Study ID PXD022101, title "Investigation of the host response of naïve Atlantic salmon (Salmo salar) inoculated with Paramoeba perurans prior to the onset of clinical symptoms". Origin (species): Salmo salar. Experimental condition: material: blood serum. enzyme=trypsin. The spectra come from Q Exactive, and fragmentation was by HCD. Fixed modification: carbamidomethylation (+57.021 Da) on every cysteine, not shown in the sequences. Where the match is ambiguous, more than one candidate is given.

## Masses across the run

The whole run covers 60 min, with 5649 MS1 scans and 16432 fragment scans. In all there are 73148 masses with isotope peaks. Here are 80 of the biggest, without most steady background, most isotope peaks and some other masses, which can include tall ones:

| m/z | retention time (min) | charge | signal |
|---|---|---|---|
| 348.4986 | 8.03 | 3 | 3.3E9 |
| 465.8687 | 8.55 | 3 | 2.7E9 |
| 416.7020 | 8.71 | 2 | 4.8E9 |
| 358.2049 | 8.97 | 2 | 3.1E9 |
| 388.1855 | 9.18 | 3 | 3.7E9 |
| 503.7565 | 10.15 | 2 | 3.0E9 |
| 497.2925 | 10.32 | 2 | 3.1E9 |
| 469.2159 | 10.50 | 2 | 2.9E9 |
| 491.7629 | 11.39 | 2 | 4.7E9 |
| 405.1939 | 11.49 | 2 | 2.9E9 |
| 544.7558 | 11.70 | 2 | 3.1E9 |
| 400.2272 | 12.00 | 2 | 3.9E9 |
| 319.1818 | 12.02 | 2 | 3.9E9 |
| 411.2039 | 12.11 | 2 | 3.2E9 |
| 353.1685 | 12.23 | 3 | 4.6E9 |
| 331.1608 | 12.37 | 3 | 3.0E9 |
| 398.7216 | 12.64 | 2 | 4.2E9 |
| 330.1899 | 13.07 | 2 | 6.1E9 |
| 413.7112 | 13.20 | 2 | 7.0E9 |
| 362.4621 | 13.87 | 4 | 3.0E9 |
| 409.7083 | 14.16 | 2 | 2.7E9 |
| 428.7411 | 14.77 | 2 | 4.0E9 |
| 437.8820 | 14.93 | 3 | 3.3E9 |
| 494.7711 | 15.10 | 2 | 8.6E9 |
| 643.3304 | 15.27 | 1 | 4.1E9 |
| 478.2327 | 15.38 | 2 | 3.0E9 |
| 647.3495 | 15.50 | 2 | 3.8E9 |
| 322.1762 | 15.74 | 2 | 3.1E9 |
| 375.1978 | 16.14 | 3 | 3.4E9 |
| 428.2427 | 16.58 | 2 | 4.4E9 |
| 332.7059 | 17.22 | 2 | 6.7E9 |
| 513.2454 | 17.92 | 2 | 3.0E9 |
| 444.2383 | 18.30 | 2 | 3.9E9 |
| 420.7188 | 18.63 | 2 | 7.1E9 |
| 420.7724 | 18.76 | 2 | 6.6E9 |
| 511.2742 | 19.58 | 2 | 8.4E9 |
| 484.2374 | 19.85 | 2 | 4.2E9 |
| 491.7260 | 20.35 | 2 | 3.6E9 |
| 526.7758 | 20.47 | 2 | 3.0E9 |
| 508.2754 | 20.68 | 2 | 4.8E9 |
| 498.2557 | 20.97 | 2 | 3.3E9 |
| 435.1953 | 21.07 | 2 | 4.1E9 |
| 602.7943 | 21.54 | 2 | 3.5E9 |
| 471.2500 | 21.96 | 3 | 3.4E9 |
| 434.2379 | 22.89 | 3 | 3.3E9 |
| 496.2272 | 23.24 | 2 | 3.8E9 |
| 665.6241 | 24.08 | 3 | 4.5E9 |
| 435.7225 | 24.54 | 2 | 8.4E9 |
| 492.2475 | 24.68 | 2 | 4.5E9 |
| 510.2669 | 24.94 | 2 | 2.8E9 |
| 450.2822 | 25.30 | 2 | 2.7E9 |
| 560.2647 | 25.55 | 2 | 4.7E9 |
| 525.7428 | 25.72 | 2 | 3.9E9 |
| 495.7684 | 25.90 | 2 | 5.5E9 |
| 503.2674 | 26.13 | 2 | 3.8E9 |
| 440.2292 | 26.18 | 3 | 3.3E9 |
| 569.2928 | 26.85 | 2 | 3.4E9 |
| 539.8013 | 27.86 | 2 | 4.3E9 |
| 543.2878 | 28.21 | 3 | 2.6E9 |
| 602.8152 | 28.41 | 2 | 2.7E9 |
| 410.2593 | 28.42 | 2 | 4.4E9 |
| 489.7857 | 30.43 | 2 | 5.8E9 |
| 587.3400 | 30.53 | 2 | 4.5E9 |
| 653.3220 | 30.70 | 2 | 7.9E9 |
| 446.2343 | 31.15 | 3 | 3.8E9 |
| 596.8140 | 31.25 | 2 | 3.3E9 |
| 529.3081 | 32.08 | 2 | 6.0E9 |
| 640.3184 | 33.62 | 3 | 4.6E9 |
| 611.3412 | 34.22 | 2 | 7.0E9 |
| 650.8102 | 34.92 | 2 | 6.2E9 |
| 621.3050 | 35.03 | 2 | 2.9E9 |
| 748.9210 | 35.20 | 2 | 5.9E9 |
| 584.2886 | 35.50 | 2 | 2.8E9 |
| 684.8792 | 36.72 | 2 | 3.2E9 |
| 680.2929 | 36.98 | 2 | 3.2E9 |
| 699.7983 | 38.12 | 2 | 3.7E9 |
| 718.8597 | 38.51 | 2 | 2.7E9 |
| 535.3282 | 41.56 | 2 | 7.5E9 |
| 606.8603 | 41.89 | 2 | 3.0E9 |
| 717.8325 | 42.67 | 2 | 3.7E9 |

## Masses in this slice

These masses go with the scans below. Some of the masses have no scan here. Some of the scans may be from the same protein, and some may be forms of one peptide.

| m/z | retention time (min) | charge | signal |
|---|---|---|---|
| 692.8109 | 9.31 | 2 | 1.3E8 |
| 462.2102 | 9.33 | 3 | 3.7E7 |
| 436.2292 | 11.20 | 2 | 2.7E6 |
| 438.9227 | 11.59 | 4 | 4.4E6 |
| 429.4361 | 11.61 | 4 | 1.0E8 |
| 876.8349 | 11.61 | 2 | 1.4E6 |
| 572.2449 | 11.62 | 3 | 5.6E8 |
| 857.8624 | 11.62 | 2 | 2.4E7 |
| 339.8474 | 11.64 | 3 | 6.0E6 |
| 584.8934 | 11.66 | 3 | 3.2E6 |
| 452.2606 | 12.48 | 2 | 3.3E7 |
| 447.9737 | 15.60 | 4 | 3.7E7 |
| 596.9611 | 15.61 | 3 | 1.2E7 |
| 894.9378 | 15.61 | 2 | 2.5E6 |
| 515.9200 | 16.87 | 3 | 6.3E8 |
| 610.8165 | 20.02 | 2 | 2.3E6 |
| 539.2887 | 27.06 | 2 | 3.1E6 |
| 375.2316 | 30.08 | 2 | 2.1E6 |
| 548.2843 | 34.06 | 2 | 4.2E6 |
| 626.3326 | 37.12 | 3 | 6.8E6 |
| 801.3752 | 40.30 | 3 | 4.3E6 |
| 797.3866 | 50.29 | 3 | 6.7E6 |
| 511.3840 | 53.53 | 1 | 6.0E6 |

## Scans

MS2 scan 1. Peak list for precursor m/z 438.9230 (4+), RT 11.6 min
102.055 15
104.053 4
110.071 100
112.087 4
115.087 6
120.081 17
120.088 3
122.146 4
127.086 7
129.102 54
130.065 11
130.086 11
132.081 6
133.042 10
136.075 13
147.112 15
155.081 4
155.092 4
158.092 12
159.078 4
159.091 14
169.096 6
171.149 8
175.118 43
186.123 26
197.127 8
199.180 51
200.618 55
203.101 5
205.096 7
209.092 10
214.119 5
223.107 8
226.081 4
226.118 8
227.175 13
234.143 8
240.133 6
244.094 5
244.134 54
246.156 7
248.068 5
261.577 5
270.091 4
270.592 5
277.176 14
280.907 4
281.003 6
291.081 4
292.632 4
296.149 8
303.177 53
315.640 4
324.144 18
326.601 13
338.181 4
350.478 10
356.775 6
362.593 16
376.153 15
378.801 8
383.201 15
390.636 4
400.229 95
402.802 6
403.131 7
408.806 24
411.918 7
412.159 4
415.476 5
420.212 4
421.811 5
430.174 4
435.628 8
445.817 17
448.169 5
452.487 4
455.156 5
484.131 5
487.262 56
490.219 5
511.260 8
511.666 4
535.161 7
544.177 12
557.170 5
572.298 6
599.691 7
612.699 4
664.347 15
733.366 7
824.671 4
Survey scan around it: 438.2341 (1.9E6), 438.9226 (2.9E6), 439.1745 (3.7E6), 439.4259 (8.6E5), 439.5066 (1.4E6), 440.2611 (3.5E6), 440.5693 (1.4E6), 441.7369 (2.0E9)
Possible identities: {"HWSCDENEKEPGAR with a calcium ion in place of two protons (+37.947 Da); the site is not settled": "90%"}
Source protein: Alpha-2-HS-glycoprotein 1 (ahsg1, A0A1S3KKE9)
Annotated peaks:
m/z 110.071: imm. H
m/z 400.229: y4
m/z 200.618: y4^2+
m/z 303.177: y3
m/z 175.118: y1
m/z 408.806: b9^3+
m/z 324.144: b2
m/z 362.593: b5^2+
m/z 383.201: y4-17
m/z 102.055: imm. E
m/z 159.091: imm. W
m/z 158.092: y1-17
m/z 133.042: imm. C(cam)
m/z 296.149: a2
m/z 511.260: y5-18
m/z 226.118: internal PGA
m/z 246.156: y2
m/z 484.131: b7^2+
m/z 448.169: y11^3+
m/z 612.699: b9^2+
m/z 112.087: imm. R-17

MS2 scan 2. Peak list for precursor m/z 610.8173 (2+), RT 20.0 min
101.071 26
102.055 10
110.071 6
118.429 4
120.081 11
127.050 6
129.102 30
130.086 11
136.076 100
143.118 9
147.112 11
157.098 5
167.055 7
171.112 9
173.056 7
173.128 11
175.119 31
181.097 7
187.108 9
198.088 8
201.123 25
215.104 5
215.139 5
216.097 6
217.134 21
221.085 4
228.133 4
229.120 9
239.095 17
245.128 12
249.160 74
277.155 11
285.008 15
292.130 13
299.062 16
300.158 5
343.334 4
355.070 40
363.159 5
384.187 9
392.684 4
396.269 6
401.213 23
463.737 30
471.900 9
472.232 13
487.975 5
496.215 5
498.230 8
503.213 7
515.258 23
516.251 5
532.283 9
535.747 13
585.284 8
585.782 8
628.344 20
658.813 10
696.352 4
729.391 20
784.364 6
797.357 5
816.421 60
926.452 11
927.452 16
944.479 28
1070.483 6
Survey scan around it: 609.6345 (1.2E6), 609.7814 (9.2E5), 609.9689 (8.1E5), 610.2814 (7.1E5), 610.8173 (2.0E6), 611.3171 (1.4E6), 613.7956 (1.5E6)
Possible identities: {"LYQSTINPER": "99%"}
Source protein: Coagulation factor VIII (LOC106604360, A0ABM3ES80)
Annotated peaks:
m/z 136.076: imm. Y
m/z 249.160: a2
m/z 816.421: y7
m/z 175.119: y1
m/z 463.737: y8-18^2+
m/z 944.479: y8
m/z 101.071: imm. Q
m/z 401.213: y3
m/z 515.258: y4
m/z 729.391: y6
m/z 628.344: y5
m/z 927.452: y8-17
m/z 292.130: internal YQ
m/z 277.155: b2
m/z 102.055: imm. E
m/z 384.187: y3-17
m/z 498.230: y4-17
m/z 198.088: internal QS-18
m/z 216.097: internal QS
m/z 215.139: internal TI
m/z 228.133: internal IN

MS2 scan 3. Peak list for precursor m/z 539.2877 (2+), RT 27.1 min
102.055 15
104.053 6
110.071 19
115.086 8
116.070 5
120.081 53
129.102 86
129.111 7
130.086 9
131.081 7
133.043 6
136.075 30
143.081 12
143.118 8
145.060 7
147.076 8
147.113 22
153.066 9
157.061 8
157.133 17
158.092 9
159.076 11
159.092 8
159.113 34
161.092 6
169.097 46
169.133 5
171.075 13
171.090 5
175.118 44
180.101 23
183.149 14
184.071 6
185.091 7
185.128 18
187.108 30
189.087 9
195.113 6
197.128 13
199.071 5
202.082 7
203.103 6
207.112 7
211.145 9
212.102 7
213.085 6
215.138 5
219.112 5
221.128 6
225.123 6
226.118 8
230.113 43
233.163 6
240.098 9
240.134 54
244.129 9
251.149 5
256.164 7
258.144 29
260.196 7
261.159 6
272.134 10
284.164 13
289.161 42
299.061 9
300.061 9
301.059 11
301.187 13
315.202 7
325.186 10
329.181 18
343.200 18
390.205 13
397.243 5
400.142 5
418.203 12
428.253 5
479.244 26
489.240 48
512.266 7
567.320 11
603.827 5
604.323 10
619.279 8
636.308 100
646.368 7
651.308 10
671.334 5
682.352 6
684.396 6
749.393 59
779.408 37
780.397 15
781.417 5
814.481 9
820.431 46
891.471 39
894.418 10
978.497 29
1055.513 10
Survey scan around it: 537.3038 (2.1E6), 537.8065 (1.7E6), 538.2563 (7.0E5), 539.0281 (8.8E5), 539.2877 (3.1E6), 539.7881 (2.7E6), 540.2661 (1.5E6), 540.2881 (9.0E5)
Possible identities: {"VSAALFAENR": "99%"}
Source protein: Xaa-Pro dipeptidase (LOC106562343, A0A1S3KVJ7)
Annotated peaks:
m/z 636.308: y5
m/z 749.393: y6
m/z 240.134: b3-18
m/z 120.081: imm. F
m/z 489.240: y4
m/z 169.097: b2-18
m/z 820.431: y7
m/z 175.118: y1
m/z 230.113: internal SAA
m/z 289.161: y2
m/z 891.471: y8
m/z 159.113: a2
m/z 187.108: b2
m/z 258.144: b3
m/z 978.497: y9
m/z 329.181: b4
m/z 185.128: internal AL
m/z 157.133: internal AL-28
m/z 102.055: imm. E
m/z 301.187: a4
m/z 418.203: y3
m/z 143.081: internal AA
m/z 159.076: internal SA
m/z 272.134: y2-17
m/z 158.092: y1-17
m/z 115.086: internal AA-28
m/z 619.279: y5-17
m/z 131.081: internal SA-28
m/z 212.102: internal SAA-18
m/z 256.164: internal AAL
m/z 261.159: internal LF
m/z 233.163: internal LF-28
m/z 219.112: internal FA
Probable co-eluting peptide: GGSTESSGGLLAIKDPDTYRK (4+, m/z 538.78): y1 147.113, b3 202.082, y4 567.320, y5 682.352, y6 779.408

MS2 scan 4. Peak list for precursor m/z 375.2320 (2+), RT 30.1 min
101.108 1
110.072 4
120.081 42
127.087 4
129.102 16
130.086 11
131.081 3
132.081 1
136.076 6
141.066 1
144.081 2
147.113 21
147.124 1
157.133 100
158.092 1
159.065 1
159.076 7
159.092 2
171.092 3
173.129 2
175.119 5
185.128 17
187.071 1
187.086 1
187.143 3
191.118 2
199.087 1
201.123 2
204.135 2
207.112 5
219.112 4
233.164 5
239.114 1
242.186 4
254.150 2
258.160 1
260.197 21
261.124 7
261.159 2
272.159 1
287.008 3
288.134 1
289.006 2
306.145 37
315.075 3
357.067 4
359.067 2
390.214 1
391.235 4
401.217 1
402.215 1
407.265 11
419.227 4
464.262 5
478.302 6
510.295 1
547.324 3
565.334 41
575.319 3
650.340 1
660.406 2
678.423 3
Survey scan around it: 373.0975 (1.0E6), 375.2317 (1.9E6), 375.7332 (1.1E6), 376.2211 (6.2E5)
Possible identities: {"ALSAFLK": "99%"}
Source protein: Small ribosomal subunit protein eS19 (RS19, C0H7C4)
Annotated peaks:
m/z 157.133: a2
m/z 120.081: imm. F
m/z 565.334: y5
m/z 306.145: internal SAF
m/z 260.197: y2
m/z 147.113: y1
m/z 185.128: b2
m/z 129.102: y1-18
m/z 130.086: y1-17
m/z 407.265: y3
m/z 159.076: internal SA
m/z 478.302: y4
m/z 233.164: internal FL-28
m/z 242.186: y2-18
m/z 419.227: internal LSAF
m/z 219.112: internal AF
m/z 547.324: y5-18
m/z 131.081: internal SA-28
m/z 678.423: y6
m/z 191.118: internal AF-28
m/z 660.406: y6-18
m/z 254.150: b3-18
m/z 201.123: internal LS
m/z 261.159: internal FL
m/z 173.129: internal LS-28
m/z 272.159: b3
m/z 288.134: internal SAF-18
m/z 141.066: internal SA-18
m/z 101.108: imm. K

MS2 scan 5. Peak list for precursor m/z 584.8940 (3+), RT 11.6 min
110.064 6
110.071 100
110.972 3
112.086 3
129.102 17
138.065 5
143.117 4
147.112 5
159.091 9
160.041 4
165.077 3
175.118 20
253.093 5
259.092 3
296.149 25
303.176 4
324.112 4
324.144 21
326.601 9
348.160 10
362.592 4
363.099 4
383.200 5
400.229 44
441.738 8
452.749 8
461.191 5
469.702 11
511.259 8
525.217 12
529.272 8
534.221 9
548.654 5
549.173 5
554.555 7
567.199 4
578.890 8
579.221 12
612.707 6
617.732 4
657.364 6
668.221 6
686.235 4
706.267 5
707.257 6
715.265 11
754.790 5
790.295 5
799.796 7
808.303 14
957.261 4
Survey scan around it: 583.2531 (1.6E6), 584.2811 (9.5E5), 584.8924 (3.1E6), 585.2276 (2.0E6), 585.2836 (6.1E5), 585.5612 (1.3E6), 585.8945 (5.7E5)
The same neutral mass as scan 1, at another charge and at about the same time. A modification may sit on another residue here, which would move the fragments between the two sites. Recurring here: scan 1's b2, b9^2+, y1, y3 and y4.
Possible identities: {"HWSCDENEKEPGAR + a calcium ion in place of two protons (+37.947 Da) (site open)": "90%"}
Source protein: Alpha-2-HS-glycoprotein 1 (ahsg1, A0A1S3KKE9)
Annotated peaks:
m/z 110.071: imm. H
m/z 400.229: y4
m/z 296.149: a2
m/z 324.144: b2
m/z 175.118: y1
m/z 808.303: y13^2+
m/z 525.217: y9-18^2+
m/z 579.221: precursor-17^3+
m/z 715.265: y12^2+
m/z 469.702: y8^2+
m/z 534.221: y9^2+
m/z 159.091: imm. W
m/z 578.890: precursor-18^3+
m/z 511.259: y5-18
m/z 529.272: y5
m/z 799.796: y13-17^2+
m/z 612.707: b9^2+
m/z 657.364: y6
m/z 668.221: b5-18
m/z 706.267: y12-18^2+
m/z 548.654: b8^2+
m/z 461.191: y8-17^2+
m/z 383.200: y4-17
m/z 549.173: internal WSCD
m/z 686.235: b5
m/z 303.176: y3
m/z 112.086: imm. R-17

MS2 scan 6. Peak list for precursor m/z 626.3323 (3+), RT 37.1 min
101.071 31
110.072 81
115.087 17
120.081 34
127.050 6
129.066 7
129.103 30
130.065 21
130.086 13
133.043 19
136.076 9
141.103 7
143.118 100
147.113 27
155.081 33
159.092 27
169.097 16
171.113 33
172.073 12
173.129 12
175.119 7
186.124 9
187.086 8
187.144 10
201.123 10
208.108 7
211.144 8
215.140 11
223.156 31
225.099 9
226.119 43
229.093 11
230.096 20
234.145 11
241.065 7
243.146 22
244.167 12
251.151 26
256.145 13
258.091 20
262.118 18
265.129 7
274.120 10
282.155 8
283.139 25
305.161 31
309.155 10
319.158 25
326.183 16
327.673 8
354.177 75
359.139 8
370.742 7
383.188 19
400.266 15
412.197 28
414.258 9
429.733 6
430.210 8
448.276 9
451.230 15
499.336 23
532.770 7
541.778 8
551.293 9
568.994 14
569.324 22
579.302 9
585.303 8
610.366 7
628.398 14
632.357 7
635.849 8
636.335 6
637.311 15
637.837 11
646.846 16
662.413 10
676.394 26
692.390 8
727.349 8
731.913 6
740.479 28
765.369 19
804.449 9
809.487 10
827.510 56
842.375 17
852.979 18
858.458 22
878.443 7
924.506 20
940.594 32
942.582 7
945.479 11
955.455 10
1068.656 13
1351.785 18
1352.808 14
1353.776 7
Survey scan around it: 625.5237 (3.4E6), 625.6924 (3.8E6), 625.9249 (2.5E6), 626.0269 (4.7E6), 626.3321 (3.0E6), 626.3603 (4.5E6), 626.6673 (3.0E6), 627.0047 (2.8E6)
Possible identities: {"CPTLLPLHSPEGLESVK": "95%"}
Source protein: Alpha-2-HS-glycoprotein 1 (ahsg1, A0A1S3KKE9)
Annotated peaks:
m/z 110.072: imm. H
m/z 129.103: y1-18
m/z 147.113: y1
m/z 858.458: y8
m/z 258.091: b2
m/z 230.096: a2
m/z 133.043: a1
m/z 646.846: y12^2+
m/z 130.086: y1-17
m/z 637.837: y12-18^2+
m/z 541.778: y10^2+
m/z 359.139: b3
m/z 585.303: b5
m/z 532.770: y10-18^2+
m/z 632.357: y6
m/z 429.733: y8^2+

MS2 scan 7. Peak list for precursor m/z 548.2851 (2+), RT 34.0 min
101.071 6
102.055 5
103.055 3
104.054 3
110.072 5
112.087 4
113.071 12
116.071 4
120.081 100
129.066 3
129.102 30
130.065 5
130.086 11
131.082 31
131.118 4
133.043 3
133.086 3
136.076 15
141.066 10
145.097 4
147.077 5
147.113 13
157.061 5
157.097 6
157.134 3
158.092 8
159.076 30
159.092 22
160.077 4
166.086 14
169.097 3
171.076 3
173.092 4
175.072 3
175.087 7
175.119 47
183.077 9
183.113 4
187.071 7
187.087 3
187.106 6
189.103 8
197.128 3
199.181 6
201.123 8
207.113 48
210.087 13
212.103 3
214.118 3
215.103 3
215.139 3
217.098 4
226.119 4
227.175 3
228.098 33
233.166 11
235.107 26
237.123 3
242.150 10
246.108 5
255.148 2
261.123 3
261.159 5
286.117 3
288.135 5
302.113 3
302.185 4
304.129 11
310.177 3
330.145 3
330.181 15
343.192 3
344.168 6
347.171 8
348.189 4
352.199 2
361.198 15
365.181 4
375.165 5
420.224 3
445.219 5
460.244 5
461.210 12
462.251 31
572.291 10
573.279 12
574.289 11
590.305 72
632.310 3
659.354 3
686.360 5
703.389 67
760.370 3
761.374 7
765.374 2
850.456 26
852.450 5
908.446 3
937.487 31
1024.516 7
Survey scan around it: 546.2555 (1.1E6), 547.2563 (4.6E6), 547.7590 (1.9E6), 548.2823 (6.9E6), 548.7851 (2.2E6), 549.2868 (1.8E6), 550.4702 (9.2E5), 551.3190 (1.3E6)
Possible identities: {"ASSFLQTWR": "99%"}
Source protein: Coagulation factor VIII (LOC106604360, A0ABM3ES80)
Annotated peaks:
m/z 120.081: imm. F
m/z 590.305: y4
m/z 703.389: y5
m/z 207.113: internal SF-28
m/z 175.119: y1
m/z 228.098: b3-18
m/z 131.082: a2
m/z 937.487: y7
m/z 462.251: y3
m/z 159.076: b2
m/z 235.107: internal SF
m/z 850.456: y6
m/z 159.092: imm. W
m/z 330.181: internal SFL-18
m/z 361.198: y2
m/z 573.279: y4-17
m/z 233.166: internal FL-28
m/z 572.291: y4-18
m/z 242.150: internal LQ
m/z 141.066: b2-18
m/z 158.092: y1-17
m/z 1024.516: y8
m/z 101.071: imm. Q
m/z 344.168: y2-17
m/z 375.165: b4-18
m/z 288.135: internal TW
m/z 246.108: b3
m/z 460.244: y7-18^2+
m/z 686.360: y5-17
m/z 147.077: internal SS-28
m/z 157.061: internal SS-18
m/z 445.219: y3-17
m/z 261.159: internal FL
m/z 217.098: internal SF-18
m/z 348.189: internal SFL
m/z 112.087: imm. R-17
m/z 343.192: y5-18^2+
m/z 175.072: internal SS
m/z 352.199: y5^2+

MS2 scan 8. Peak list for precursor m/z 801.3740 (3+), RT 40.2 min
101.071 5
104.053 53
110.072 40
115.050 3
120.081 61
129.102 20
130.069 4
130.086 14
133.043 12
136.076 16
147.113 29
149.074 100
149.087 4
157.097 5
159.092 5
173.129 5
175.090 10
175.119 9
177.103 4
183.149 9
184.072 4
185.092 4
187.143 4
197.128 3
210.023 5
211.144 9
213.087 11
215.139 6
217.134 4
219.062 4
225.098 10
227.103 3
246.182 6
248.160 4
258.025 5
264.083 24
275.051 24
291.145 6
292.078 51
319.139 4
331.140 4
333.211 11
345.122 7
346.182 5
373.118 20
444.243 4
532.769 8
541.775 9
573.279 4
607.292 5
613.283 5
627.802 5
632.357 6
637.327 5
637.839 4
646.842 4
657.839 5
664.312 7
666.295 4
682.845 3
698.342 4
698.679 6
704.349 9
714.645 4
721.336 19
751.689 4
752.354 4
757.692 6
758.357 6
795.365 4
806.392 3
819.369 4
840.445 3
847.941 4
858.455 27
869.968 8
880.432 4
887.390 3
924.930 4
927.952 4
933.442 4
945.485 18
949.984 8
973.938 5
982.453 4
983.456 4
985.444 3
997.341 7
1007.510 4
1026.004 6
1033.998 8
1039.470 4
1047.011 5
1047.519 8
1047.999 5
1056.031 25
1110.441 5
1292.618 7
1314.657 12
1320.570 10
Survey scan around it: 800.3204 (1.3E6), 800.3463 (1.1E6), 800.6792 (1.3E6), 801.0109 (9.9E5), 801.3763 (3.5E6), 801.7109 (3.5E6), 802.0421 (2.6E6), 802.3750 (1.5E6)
Possible identities: no confident match

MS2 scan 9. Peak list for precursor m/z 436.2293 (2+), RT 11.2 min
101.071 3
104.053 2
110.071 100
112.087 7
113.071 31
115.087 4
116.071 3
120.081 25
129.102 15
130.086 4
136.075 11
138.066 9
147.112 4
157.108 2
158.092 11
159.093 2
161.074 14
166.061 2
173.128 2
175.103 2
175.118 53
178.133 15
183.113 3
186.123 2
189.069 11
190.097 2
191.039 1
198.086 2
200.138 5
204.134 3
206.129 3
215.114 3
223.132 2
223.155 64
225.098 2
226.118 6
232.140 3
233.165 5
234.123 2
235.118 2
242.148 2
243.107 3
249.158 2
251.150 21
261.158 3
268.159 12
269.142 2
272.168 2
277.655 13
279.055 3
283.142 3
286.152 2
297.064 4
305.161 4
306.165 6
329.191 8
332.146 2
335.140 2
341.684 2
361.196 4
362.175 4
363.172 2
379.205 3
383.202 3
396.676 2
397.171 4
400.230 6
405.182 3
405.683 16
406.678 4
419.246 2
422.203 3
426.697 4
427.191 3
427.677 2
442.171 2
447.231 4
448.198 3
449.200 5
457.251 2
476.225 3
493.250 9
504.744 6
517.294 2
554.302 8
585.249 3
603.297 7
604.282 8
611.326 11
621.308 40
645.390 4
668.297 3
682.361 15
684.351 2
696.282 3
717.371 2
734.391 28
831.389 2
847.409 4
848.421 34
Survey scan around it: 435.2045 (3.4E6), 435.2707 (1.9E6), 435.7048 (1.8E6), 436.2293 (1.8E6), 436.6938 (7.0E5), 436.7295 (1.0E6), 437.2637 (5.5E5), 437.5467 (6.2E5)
Possible identities: {"HIQNFGR": "99%"}
Source protein: Collagen alpha-3(VI) chain isoform X1 (LOC106586061, A0ABM3DYG7)
Annotated peaks:
m/z 110.071: imm. H
m/z 223.155: a2
m/z 175.118: y1
m/z 621.308: y5
m/z 734.391: y6
m/z 120.081: imm. F
m/z 251.150: b2
m/z 158.092: y1-17
m/z 493.250: b4
m/z 604.282: y5-17
m/z 112.087: imm. R-17
m/z 361.196: b3-18
m/z 379.205: b3
m/z 101.071: imm. Q
m/z 476.225: b4-17
m/z 215.114: y2-17
m/z 232.140: y2
m/z 243.107: internal QN
m/z 157.108: y1-18
m/z 717.371: y6-17
m/z 242.148: internal IQ

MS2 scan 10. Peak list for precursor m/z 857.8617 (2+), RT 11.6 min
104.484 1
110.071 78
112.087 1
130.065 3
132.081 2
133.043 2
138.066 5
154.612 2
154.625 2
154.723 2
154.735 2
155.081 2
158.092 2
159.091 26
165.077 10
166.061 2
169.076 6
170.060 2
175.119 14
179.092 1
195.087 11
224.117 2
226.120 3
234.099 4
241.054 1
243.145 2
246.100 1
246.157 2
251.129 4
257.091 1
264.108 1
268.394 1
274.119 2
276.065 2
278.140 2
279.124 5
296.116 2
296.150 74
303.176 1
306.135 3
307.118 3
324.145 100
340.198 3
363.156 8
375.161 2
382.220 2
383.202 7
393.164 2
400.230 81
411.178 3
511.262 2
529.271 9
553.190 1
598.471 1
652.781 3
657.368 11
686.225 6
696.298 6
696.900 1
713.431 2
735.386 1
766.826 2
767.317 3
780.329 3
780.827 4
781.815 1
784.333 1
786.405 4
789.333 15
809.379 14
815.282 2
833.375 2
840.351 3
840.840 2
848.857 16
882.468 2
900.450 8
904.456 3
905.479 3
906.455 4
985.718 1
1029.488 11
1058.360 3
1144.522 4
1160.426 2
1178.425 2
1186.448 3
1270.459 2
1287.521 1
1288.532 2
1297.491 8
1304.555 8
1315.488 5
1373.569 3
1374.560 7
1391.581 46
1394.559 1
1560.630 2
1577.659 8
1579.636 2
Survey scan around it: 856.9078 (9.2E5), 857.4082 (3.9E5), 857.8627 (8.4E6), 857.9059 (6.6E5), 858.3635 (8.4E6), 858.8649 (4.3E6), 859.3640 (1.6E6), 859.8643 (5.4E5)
Compared with scan 5, the neutral mass is about 37.95 Da lighter. Shared peaks include that scan's b2, b5, y1, y3, y4, y5 and y6. Moved by the same mass, divided by the ion's charge: that scan's y12^2+ to 696.298, y13^2+ to 789.333.
Possible identities: {"HWSCDENEKEPGAR": "99%"}
Source protein: Alpha-2-HS-glycoprotein 1 (ahsg1, A0A1S3KKE9)
Annotated peaks:
m/z 324.145: b2
m/z 400.230: y4
m/z 110.071: imm. H
m/z 296.150: a2
m/z 1391.581: y12
m/z 159.091: imm. W
m/z 848.857: precursor-18^2+
m/z 789.333: y13^2+
m/z 175.119: y1
m/z 657.368: y6
m/z 1029.488: y9
m/z 529.271: y5
m/z 1304.555: y11
m/z 1297.491: b10-18
m/z 900.450: y8
m/z 1577.659: y13
m/z 1374.560: y12-17
m/z 383.202: y4-17
m/z 696.298: y12^2+
m/z 686.225: b5
m/z 1315.488: b10
m/z 1144.522: y10
m/z 780.827: y13-17^2+
m/z 786.405: y7
m/z 1373.569: y12-18
m/z 411.178: b3
m/z 652.781: y11^2+
m/z 780.329: y13-18^2+
m/z 1058.360: b8
m/z 226.120: internal PGA
m/z 1186.448: b9
m/z 306.135: b2-18
m/z 274.119: internal WS
m/z 1560.630: y13-17
m/z 393.164: b3-18
m/z 158.092: y1-17
m/z 133.043: imm. C(cam)
m/z 246.157: y2
m/z 155.081: internal PG
m/z 276.065: internal CD
m/z 511.262: y5-18
m/z 382.220: y4-18
m/z 1288.532: y11-17 M+1
m/z 815.282: b6
m/z 303.176: y3
m/z 112.087: imm. R-17
m/z 1287.521: y11-17
m/z 1394.559: b11-18
m/z 553.190: b4-18

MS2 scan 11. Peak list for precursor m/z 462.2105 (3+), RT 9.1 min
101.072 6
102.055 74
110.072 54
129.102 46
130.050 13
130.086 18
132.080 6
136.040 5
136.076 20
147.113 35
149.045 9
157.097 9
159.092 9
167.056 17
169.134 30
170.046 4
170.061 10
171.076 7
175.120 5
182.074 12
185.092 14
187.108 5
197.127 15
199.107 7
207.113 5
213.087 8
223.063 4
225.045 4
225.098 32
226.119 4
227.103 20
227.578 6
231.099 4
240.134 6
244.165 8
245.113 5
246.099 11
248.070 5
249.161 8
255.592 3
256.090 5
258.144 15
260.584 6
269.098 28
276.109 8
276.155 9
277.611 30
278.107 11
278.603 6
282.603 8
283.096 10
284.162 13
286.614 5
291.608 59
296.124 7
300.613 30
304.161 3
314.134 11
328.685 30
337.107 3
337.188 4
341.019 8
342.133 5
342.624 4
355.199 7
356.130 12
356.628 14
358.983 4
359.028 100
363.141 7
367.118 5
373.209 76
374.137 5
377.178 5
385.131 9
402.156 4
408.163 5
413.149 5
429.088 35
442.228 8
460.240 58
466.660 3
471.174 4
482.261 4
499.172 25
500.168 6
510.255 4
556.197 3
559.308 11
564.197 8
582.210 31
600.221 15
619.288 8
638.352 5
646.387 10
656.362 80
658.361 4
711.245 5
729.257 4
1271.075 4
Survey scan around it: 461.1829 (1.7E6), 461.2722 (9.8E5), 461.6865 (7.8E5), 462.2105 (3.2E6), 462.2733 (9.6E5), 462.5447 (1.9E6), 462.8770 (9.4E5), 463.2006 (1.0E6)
Possible identities: {"HSCNTEPVSPEK": "99%"}
Source protein: Alpha-2-HS-glycoprotein 1 (ahsg1, A0A1S3KKE9)
Annotated peaks:
m/z 656.362: y6
m/z 373.209: y3
m/z 102.055: imm. E
m/z 291.608: b5-18^2+
m/z 460.240: y4
m/z 110.072: imm. H
m/z 129.102: y1-18
m/z 147.113: y1
m/z 225.098: b2
m/z 582.210: b5-18
m/z 300.613: b5^2+
m/z 169.134: internal PV-28
m/z 328.685: y6^2+
m/z 499.172: b4
m/z 227.103: internal EP
m/z 130.086: y1-17
m/z 197.127: internal PV
m/z 258.144: y2-18
m/z 600.221: b5
m/z 185.092: internal SP
m/z 284.162: internal PVS
m/z 356.130: b6-18^2+
m/z 559.308: y5
m/z 314.134: internal SPE
m/z 157.097: internal SP-28
m/z 385.131: b3
m/z 276.155: y2
m/z 442.228: y4-18
m/z 213.087: internal TE-18
m/z 199.107: internal EP-28
m/z 355.199: y3-18
m/z 296.124: internal SPE-18
m/z 248.070: internal SC
m/z 187.108: y3^2+
m/z 367.118: b3-18
m/z 638.352: y6-18
m/z 471.174: a4
m/z 231.099: internal TE
m/z 510.255: internal PVSPE
m/z 729.257: b6

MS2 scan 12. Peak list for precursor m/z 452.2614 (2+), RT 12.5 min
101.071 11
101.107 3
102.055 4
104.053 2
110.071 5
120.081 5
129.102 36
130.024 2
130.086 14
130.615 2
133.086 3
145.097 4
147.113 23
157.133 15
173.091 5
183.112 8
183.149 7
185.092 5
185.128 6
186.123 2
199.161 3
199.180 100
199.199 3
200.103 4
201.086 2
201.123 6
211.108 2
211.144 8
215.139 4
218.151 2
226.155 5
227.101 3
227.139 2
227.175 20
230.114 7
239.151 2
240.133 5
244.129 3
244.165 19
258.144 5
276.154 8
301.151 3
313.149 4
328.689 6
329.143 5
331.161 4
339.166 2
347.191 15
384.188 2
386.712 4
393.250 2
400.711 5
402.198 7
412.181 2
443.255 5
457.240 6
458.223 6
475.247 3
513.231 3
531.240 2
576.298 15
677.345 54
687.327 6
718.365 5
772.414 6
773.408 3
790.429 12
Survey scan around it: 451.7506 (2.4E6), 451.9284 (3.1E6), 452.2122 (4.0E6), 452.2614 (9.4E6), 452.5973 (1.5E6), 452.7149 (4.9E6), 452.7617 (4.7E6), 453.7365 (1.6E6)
Possible identities: {"LLTTQAEK": "99%"}
Source protein: Apolipoprotein Ea (apoea, A0A1S3M355)
Annotated peaks:
m/z 199.180: a2
m/z 677.345: y6
m/z 129.102: y1-18
m/z 147.113: y1
m/z 227.175: b2
m/z 347.191: y3
m/z 576.298: y5
m/z 130.086: y1-17
m/z 790.429: y7
m/z 101.071: imm. Q
m/z 276.154: y2
m/z 402.198: internal TTQA
m/z 230.114: internal TQ
m/z 457.240: y4-18
m/z 772.414: y7-18
m/z 458.223: y4-17
m/z 258.144: y2-18
m/z 329.143: internal QAE
m/z 443.255: precursor-18^2+
m/z 173.091: internal AE-28
m/z 215.139: internal LT
m/z 102.055: imm. E
m/z 313.149: internal TTQ-18
m/z 200.103: internal QA
m/z 331.161: internal TTQ
m/z 386.712: y7-18^2+
m/z 101.107: imm. K
m/z 475.247: y4
m/z 773.408: y7-17
m/z 301.151: internal TQA
m/z 201.086: internal AE

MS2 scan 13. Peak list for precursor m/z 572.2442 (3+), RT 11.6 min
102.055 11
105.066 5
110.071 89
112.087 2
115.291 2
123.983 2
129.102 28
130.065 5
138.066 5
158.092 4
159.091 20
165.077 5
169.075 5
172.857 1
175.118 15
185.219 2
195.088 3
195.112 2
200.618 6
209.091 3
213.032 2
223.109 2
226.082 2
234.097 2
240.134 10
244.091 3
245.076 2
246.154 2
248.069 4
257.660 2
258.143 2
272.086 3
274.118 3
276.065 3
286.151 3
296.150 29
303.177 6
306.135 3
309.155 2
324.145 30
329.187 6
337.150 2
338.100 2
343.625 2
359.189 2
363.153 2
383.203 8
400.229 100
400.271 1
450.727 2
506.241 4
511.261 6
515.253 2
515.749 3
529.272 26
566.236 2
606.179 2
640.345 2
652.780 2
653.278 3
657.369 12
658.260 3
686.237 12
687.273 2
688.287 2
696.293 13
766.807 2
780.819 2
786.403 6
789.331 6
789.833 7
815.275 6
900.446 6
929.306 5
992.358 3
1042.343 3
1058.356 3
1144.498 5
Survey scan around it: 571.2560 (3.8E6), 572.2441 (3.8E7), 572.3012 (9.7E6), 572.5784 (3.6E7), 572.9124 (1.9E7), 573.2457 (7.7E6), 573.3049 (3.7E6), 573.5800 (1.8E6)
Same neutral mass as scan 10, in a different charge state and at about the same time. The peaks in common include scan 10's y4, y5, y6, y7, y8, y11^2+, y12^2+ and y13^2+.
Possible identities: {"HWSCDENEKEPGAR": "99%"}
Source protein: Alpha-2-HS-glycoprotein 1 (ahsg1, A0A1S3KKE9)
Annotated peaks:
m/z 400.229: y4
m/z 110.071: imm. H
m/z 324.145: b2
m/z 296.150: a2
m/z 529.272: y5
m/z 159.091: imm. W
m/z 175.118: y1
m/z 696.293: y12^2+
m/z 686.237: b5
m/z 657.369: y6
m/z 102.055: imm. E
m/z 240.134: internal EK-18
m/z 383.203: y4-17
m/z 789.833: y13^2+ M+1
m/z 815.275: b6
m/z 329.187: y6^2+
m/z 511.261: y5-18
m/z 786.403: y7
m/z 789.331: y13^2+
m/z 900.446: y8
m/z 200.618: y4^2+
m/z 303.177: y3
m/z 929.306: b7
m/z 158.092: y1-17
m/z 506.241: y9-18^2+
m/z 248.069: internal SC
m/z 1058.356: b8
m/z 658.260: b10^2+
m/z 286.151: y3-17
m/z 276.065: internal CD
m/z 306.135: b2-18
m/z 653.278: y11^2+ M+1
m/z 274.118: internal WS
m/z 244.091: internal EN
m/z 780.819: y13-17^2+
m/z 226.082: internal EN-18
m/z 640.345: y6-17
m/z 245.076: internal DE
m/z 450.727: y8^2+
m/z 566.236: precursor-18^3+
m/z 652.780: y11^2+
m/z 515.253: y9^2+
m/z 343.625: b5^2+
m/z 246.154: y2
m/z 258.143: internal EK
m/z 112.087: imm. R-17

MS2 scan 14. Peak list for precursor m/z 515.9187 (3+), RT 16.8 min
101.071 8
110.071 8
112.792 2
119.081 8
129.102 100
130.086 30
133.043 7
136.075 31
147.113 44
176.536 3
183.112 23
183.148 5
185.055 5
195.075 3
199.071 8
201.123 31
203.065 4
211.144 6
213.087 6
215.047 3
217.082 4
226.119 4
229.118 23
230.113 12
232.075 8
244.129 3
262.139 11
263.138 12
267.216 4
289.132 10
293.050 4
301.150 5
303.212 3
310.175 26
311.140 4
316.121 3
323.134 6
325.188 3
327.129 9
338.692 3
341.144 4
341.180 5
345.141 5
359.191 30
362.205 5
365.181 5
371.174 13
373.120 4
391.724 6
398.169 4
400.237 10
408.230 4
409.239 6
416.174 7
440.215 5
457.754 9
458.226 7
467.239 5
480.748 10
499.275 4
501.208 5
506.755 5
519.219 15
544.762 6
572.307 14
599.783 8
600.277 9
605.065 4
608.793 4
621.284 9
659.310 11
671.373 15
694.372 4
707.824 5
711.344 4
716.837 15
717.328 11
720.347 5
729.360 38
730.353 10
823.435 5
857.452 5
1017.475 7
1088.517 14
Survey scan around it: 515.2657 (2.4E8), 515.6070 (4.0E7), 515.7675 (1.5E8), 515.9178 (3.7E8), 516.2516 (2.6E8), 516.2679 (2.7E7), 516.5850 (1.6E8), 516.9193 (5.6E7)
Possible identities: {"IDTQACKPLCPDK": "99%"}
Source protein: Alpha-2-HS-glycoprotein 1 (ahsg1, A0A1S3KKE9)
Annotated peaks:
m/z 129.102: y1-18
m/z 147.113: y1
m/z 729.360: y6
m/z 201.123: a2
m/z 359.191: y3
m/z 130.086: y1-17
m/z 229.118: b2
m/z 716.837: y12^2+
m/z 519.219: y4
m/z 1088.517: y9
m/z 371.174: internal PLC
m/z 659.310: y11^2+
m/z 262.139: y2
m/z 327.129: internal DTQ-18
m/z 600.277: y10-17^2+
m/z 599.783: y10-18^2+
m/z 101.071: imm. Q
m/z 133.043: imm. C(cam)
m/z 416.174: internal DTQA
m/z 1017.475: y8
m/z 458.226: b4
m/z 544.762: y9^2+
m/z 301.150: internal TQA
m/z 341.180: y3-18
m/z 345.141: internal DTQ
m/z 440.215: b4-18
m/z 857.452: y7
m/z 707.824: y12-18^2+
m/z 365.181: y6^2+
m/z 501.208: y4-18
m/z 711.344: y6-18
m/z 608.793: y10^2+
m/z 244.129: y2-18

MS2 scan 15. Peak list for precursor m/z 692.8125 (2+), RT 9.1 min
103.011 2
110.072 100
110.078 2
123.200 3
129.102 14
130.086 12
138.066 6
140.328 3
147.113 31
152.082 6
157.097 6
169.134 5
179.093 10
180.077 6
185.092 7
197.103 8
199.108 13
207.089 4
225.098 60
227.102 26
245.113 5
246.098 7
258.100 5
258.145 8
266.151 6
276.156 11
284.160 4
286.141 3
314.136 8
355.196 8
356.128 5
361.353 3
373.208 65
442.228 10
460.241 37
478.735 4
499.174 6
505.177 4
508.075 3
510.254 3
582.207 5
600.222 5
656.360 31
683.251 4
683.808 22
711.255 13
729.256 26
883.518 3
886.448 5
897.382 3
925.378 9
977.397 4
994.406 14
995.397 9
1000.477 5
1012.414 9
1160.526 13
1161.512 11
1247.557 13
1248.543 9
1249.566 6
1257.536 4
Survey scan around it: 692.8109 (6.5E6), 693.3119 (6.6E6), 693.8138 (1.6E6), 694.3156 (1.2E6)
The same neutral mass as scan 11, at another charge and at about the same time. The peaks in common include that scan's b4, b5, b6, y1, y2, y3, y4 and y6.
Possible identities: {"HSCNTEPVSPEK": "99%"}
Source protein: Alpha-2-HS-glycoprotein 1 (ahsg1, A0A1S3KKE9)
Annotated peaks:
m/z 110.072: imm. H
m/z 373.208: y3
m/z 225.098: b2
m/z 460.241: y4
m/z 147.113: y1
m/z 656.360: y6
m/z 227.102: internal EP
m/z 729.256: b6
m/z 683.808: precursor-18^2+
m/z 129.102: y1-18
m/z 994.406: b9-18
m/z 199.108: internal EP-28
m/z 1247.557: y11
m/z 1160.526: y10
m/z 711.255: b6-18
m/z 130.086: y1-17
m/z 276.156: y2
m/z 442.228: y4-18
m/z 1012.414: b9
m/z 995.397: b9-17
m/z 925.378: b8
m/z 258.145: y2-18
m/z 314.136: internal SPE
m/z 197.103: a2
m/z 355.196: y3-18
m/z 185.092: internal SP
m/z 266.151: internal PVS-18
m/z 499.174: b4
m/z 157.097: internal SP-28
m/z 886.448: y8
m/z 356.128: b6-18^2+
m/z 582.207: b5-18
m/z 600.222: b5
m/z 284.160: internal PVS
m/z 207.089: b2-18
m/z 897.382: a8
m/z 510.254: internal PVSPE

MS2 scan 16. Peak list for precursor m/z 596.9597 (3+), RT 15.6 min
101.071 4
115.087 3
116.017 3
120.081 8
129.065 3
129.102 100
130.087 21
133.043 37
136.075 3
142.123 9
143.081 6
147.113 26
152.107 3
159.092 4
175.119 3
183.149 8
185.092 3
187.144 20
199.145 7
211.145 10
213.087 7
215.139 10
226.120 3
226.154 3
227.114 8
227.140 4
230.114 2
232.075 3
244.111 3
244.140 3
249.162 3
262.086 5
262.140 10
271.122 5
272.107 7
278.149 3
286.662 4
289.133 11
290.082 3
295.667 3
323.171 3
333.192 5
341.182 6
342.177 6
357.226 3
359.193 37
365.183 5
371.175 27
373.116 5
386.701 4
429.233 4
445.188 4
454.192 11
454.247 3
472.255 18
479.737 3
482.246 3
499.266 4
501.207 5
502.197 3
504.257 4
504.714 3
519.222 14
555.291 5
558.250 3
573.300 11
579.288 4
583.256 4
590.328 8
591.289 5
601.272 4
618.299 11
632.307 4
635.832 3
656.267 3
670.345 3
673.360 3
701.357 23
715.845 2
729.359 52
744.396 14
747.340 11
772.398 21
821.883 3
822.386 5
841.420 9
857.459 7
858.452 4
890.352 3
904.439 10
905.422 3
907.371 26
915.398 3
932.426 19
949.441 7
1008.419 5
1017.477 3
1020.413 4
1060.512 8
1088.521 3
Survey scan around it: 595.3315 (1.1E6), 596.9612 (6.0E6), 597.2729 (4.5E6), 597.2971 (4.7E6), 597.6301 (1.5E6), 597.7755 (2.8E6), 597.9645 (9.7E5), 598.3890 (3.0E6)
Against scan 14, the neutral mass is about 243.12 Da heavier. Shared peaks include scan 14's y2, y3, y4, y6, y6^2+, y7, y8 and y9. Shifted by that mass: scan 14's b4 to 701.357 (b6 here).
Possible identities: {"SRIDTQACKPLCPDK": "99%"}
Source protein: Alpha-2-HS-glycoprotein 1 (ahsg1, A0A1S3KKE9)
Annotated peaks:
m/z 129.102: y1-18
m/z 729.359: y6
m/z 359.193: y3
m/z 133.043: imm. C(cam)
m/z 371.175: internal PLC
m/z 147.113: y1
m/z 701.357: b6
m/z 130.087: y1-17
m/z 772.398: b7
m/z 932.426: b8
m/z 472.255: b4
m/z 744.396: a7
m/z 519.222: y4
m/z 289.133: internal CK
m/z 573.300: b5
m/z 211.145: internal PL
m/z 262.140: y2
m/z 183.149: internal PL-28
m/z 1060.512: b9
m/z 227.114: b2-17
m/z 857.459: y7
m/z 213.087: internal PD
m/z 342.177: b6-18^2+
m/z 341.182: y3-18
m/z 365.183: y6^2+
m/z 373.116: internal CPD
m/z 591.289: precursor-17^3+
m/z 822.386: b14^2+ M+1
m/z 555.291: b5-18
m/z 501.207: y4-18
m/z 101.071: imm. Q
m/z 499.266: internal CKPL
m/z 579.288: b10^2+
m/z 386.701: b7^2+
m/z 429.233: y7^2+
m/z 583.256: internal PLCPD
m/z 632.307: y5
m/z 232.075: internal AC
m/z 502.197: y4-17
m/z 244.140: b2
m/z 1017.477: y8
m/z 673.360: a6
m/z 1088.521: y9
m/z 821.883: b14^2+
m/z 635.832: b11^2+
m/z 915.398: b8-17
m/z 278.149: b5-18^2+
m/z 185.092: internal PD-28
m/z 357.226: b3
m/z 226.154: internal KP
m/z 715.845: b12^2+
m/z 230.114: internal TQ

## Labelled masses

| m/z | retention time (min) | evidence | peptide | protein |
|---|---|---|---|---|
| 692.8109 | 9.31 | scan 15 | HSCNTEPVSPEK | ahsg1 |
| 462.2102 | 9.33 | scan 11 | HSCNTEPVSPEK | ahsg1 |
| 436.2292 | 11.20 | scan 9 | HIQNFGR | Collagen alpha-3(VI) chain isoform X1 (A0ABM3DYG7) |
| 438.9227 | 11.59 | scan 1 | HWSCDENEKEPGAR + a calcium ion in place of two protons (+37.947 Da) (site open) | ahsg1 |
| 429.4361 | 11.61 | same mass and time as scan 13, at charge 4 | HWSCDENEKEPGAR | ahsg1 |
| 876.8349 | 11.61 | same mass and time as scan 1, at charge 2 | HWSCDENEKEPGAR with a calcium ion in place of two protons (+37.947 Da); the site is not settled | ahsg1 |
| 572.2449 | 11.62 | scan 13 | HWSCDENEKEPGAR | ahsg1 |
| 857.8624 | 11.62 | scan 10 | HWSCDENEKEPGAR | ahsg1 |
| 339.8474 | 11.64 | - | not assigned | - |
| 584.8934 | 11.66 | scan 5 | HWSCDENEKEPGAR plus a calcium ion in place of two protons (+37.947 Da), site not determined | ahsg1 |
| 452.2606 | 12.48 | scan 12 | LLTTQAEK | apoea |
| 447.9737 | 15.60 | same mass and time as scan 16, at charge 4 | SRIDTQACKPLCPDK | ahsg1 |
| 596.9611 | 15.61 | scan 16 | SRIDTQACKPLCPDK | ahsg1 |
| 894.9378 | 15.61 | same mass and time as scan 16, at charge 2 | SRIDTQACKPLCPDK | ahsg1 |
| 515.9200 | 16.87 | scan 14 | IDTQACKPLCPDK | ahsg1 |
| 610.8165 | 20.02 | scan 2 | LYQSTINPER | Coagulation factor VIII (A0ABM3ES80) |
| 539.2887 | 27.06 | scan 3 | VSAALFAENR | Xaa-Pro dipeptidase (A0A1S3KVJ7) |
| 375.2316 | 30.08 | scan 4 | ALSAFLK | RS19 |
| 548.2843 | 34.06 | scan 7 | ASSFLQTWR | Coagulation factor VIII (A0ABM3ES80) |
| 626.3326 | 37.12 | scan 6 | CPTLLPLHSPEGLESVK | ahsg1 |
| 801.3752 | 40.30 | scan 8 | not assigned | - |
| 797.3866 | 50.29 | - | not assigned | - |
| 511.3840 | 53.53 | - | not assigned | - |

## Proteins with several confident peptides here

- Scans 1, 5, 6, 10, 11, 13, 14, 15 and 16: 5 peptides of Alpha-2-HS-glycoprotein 1 (ahsg1, A0A1S3KKE9). These scans cover residues 33-46, 133-144, 152-168 and 219-233 of its 397 residues.
- Scans 2 and 7: 2 peptides of Coagulation factor VIII (LOC106604360, A0ABM3ES80). These scans cover residues 542-551 and 1599-1607 of its 1741 residues.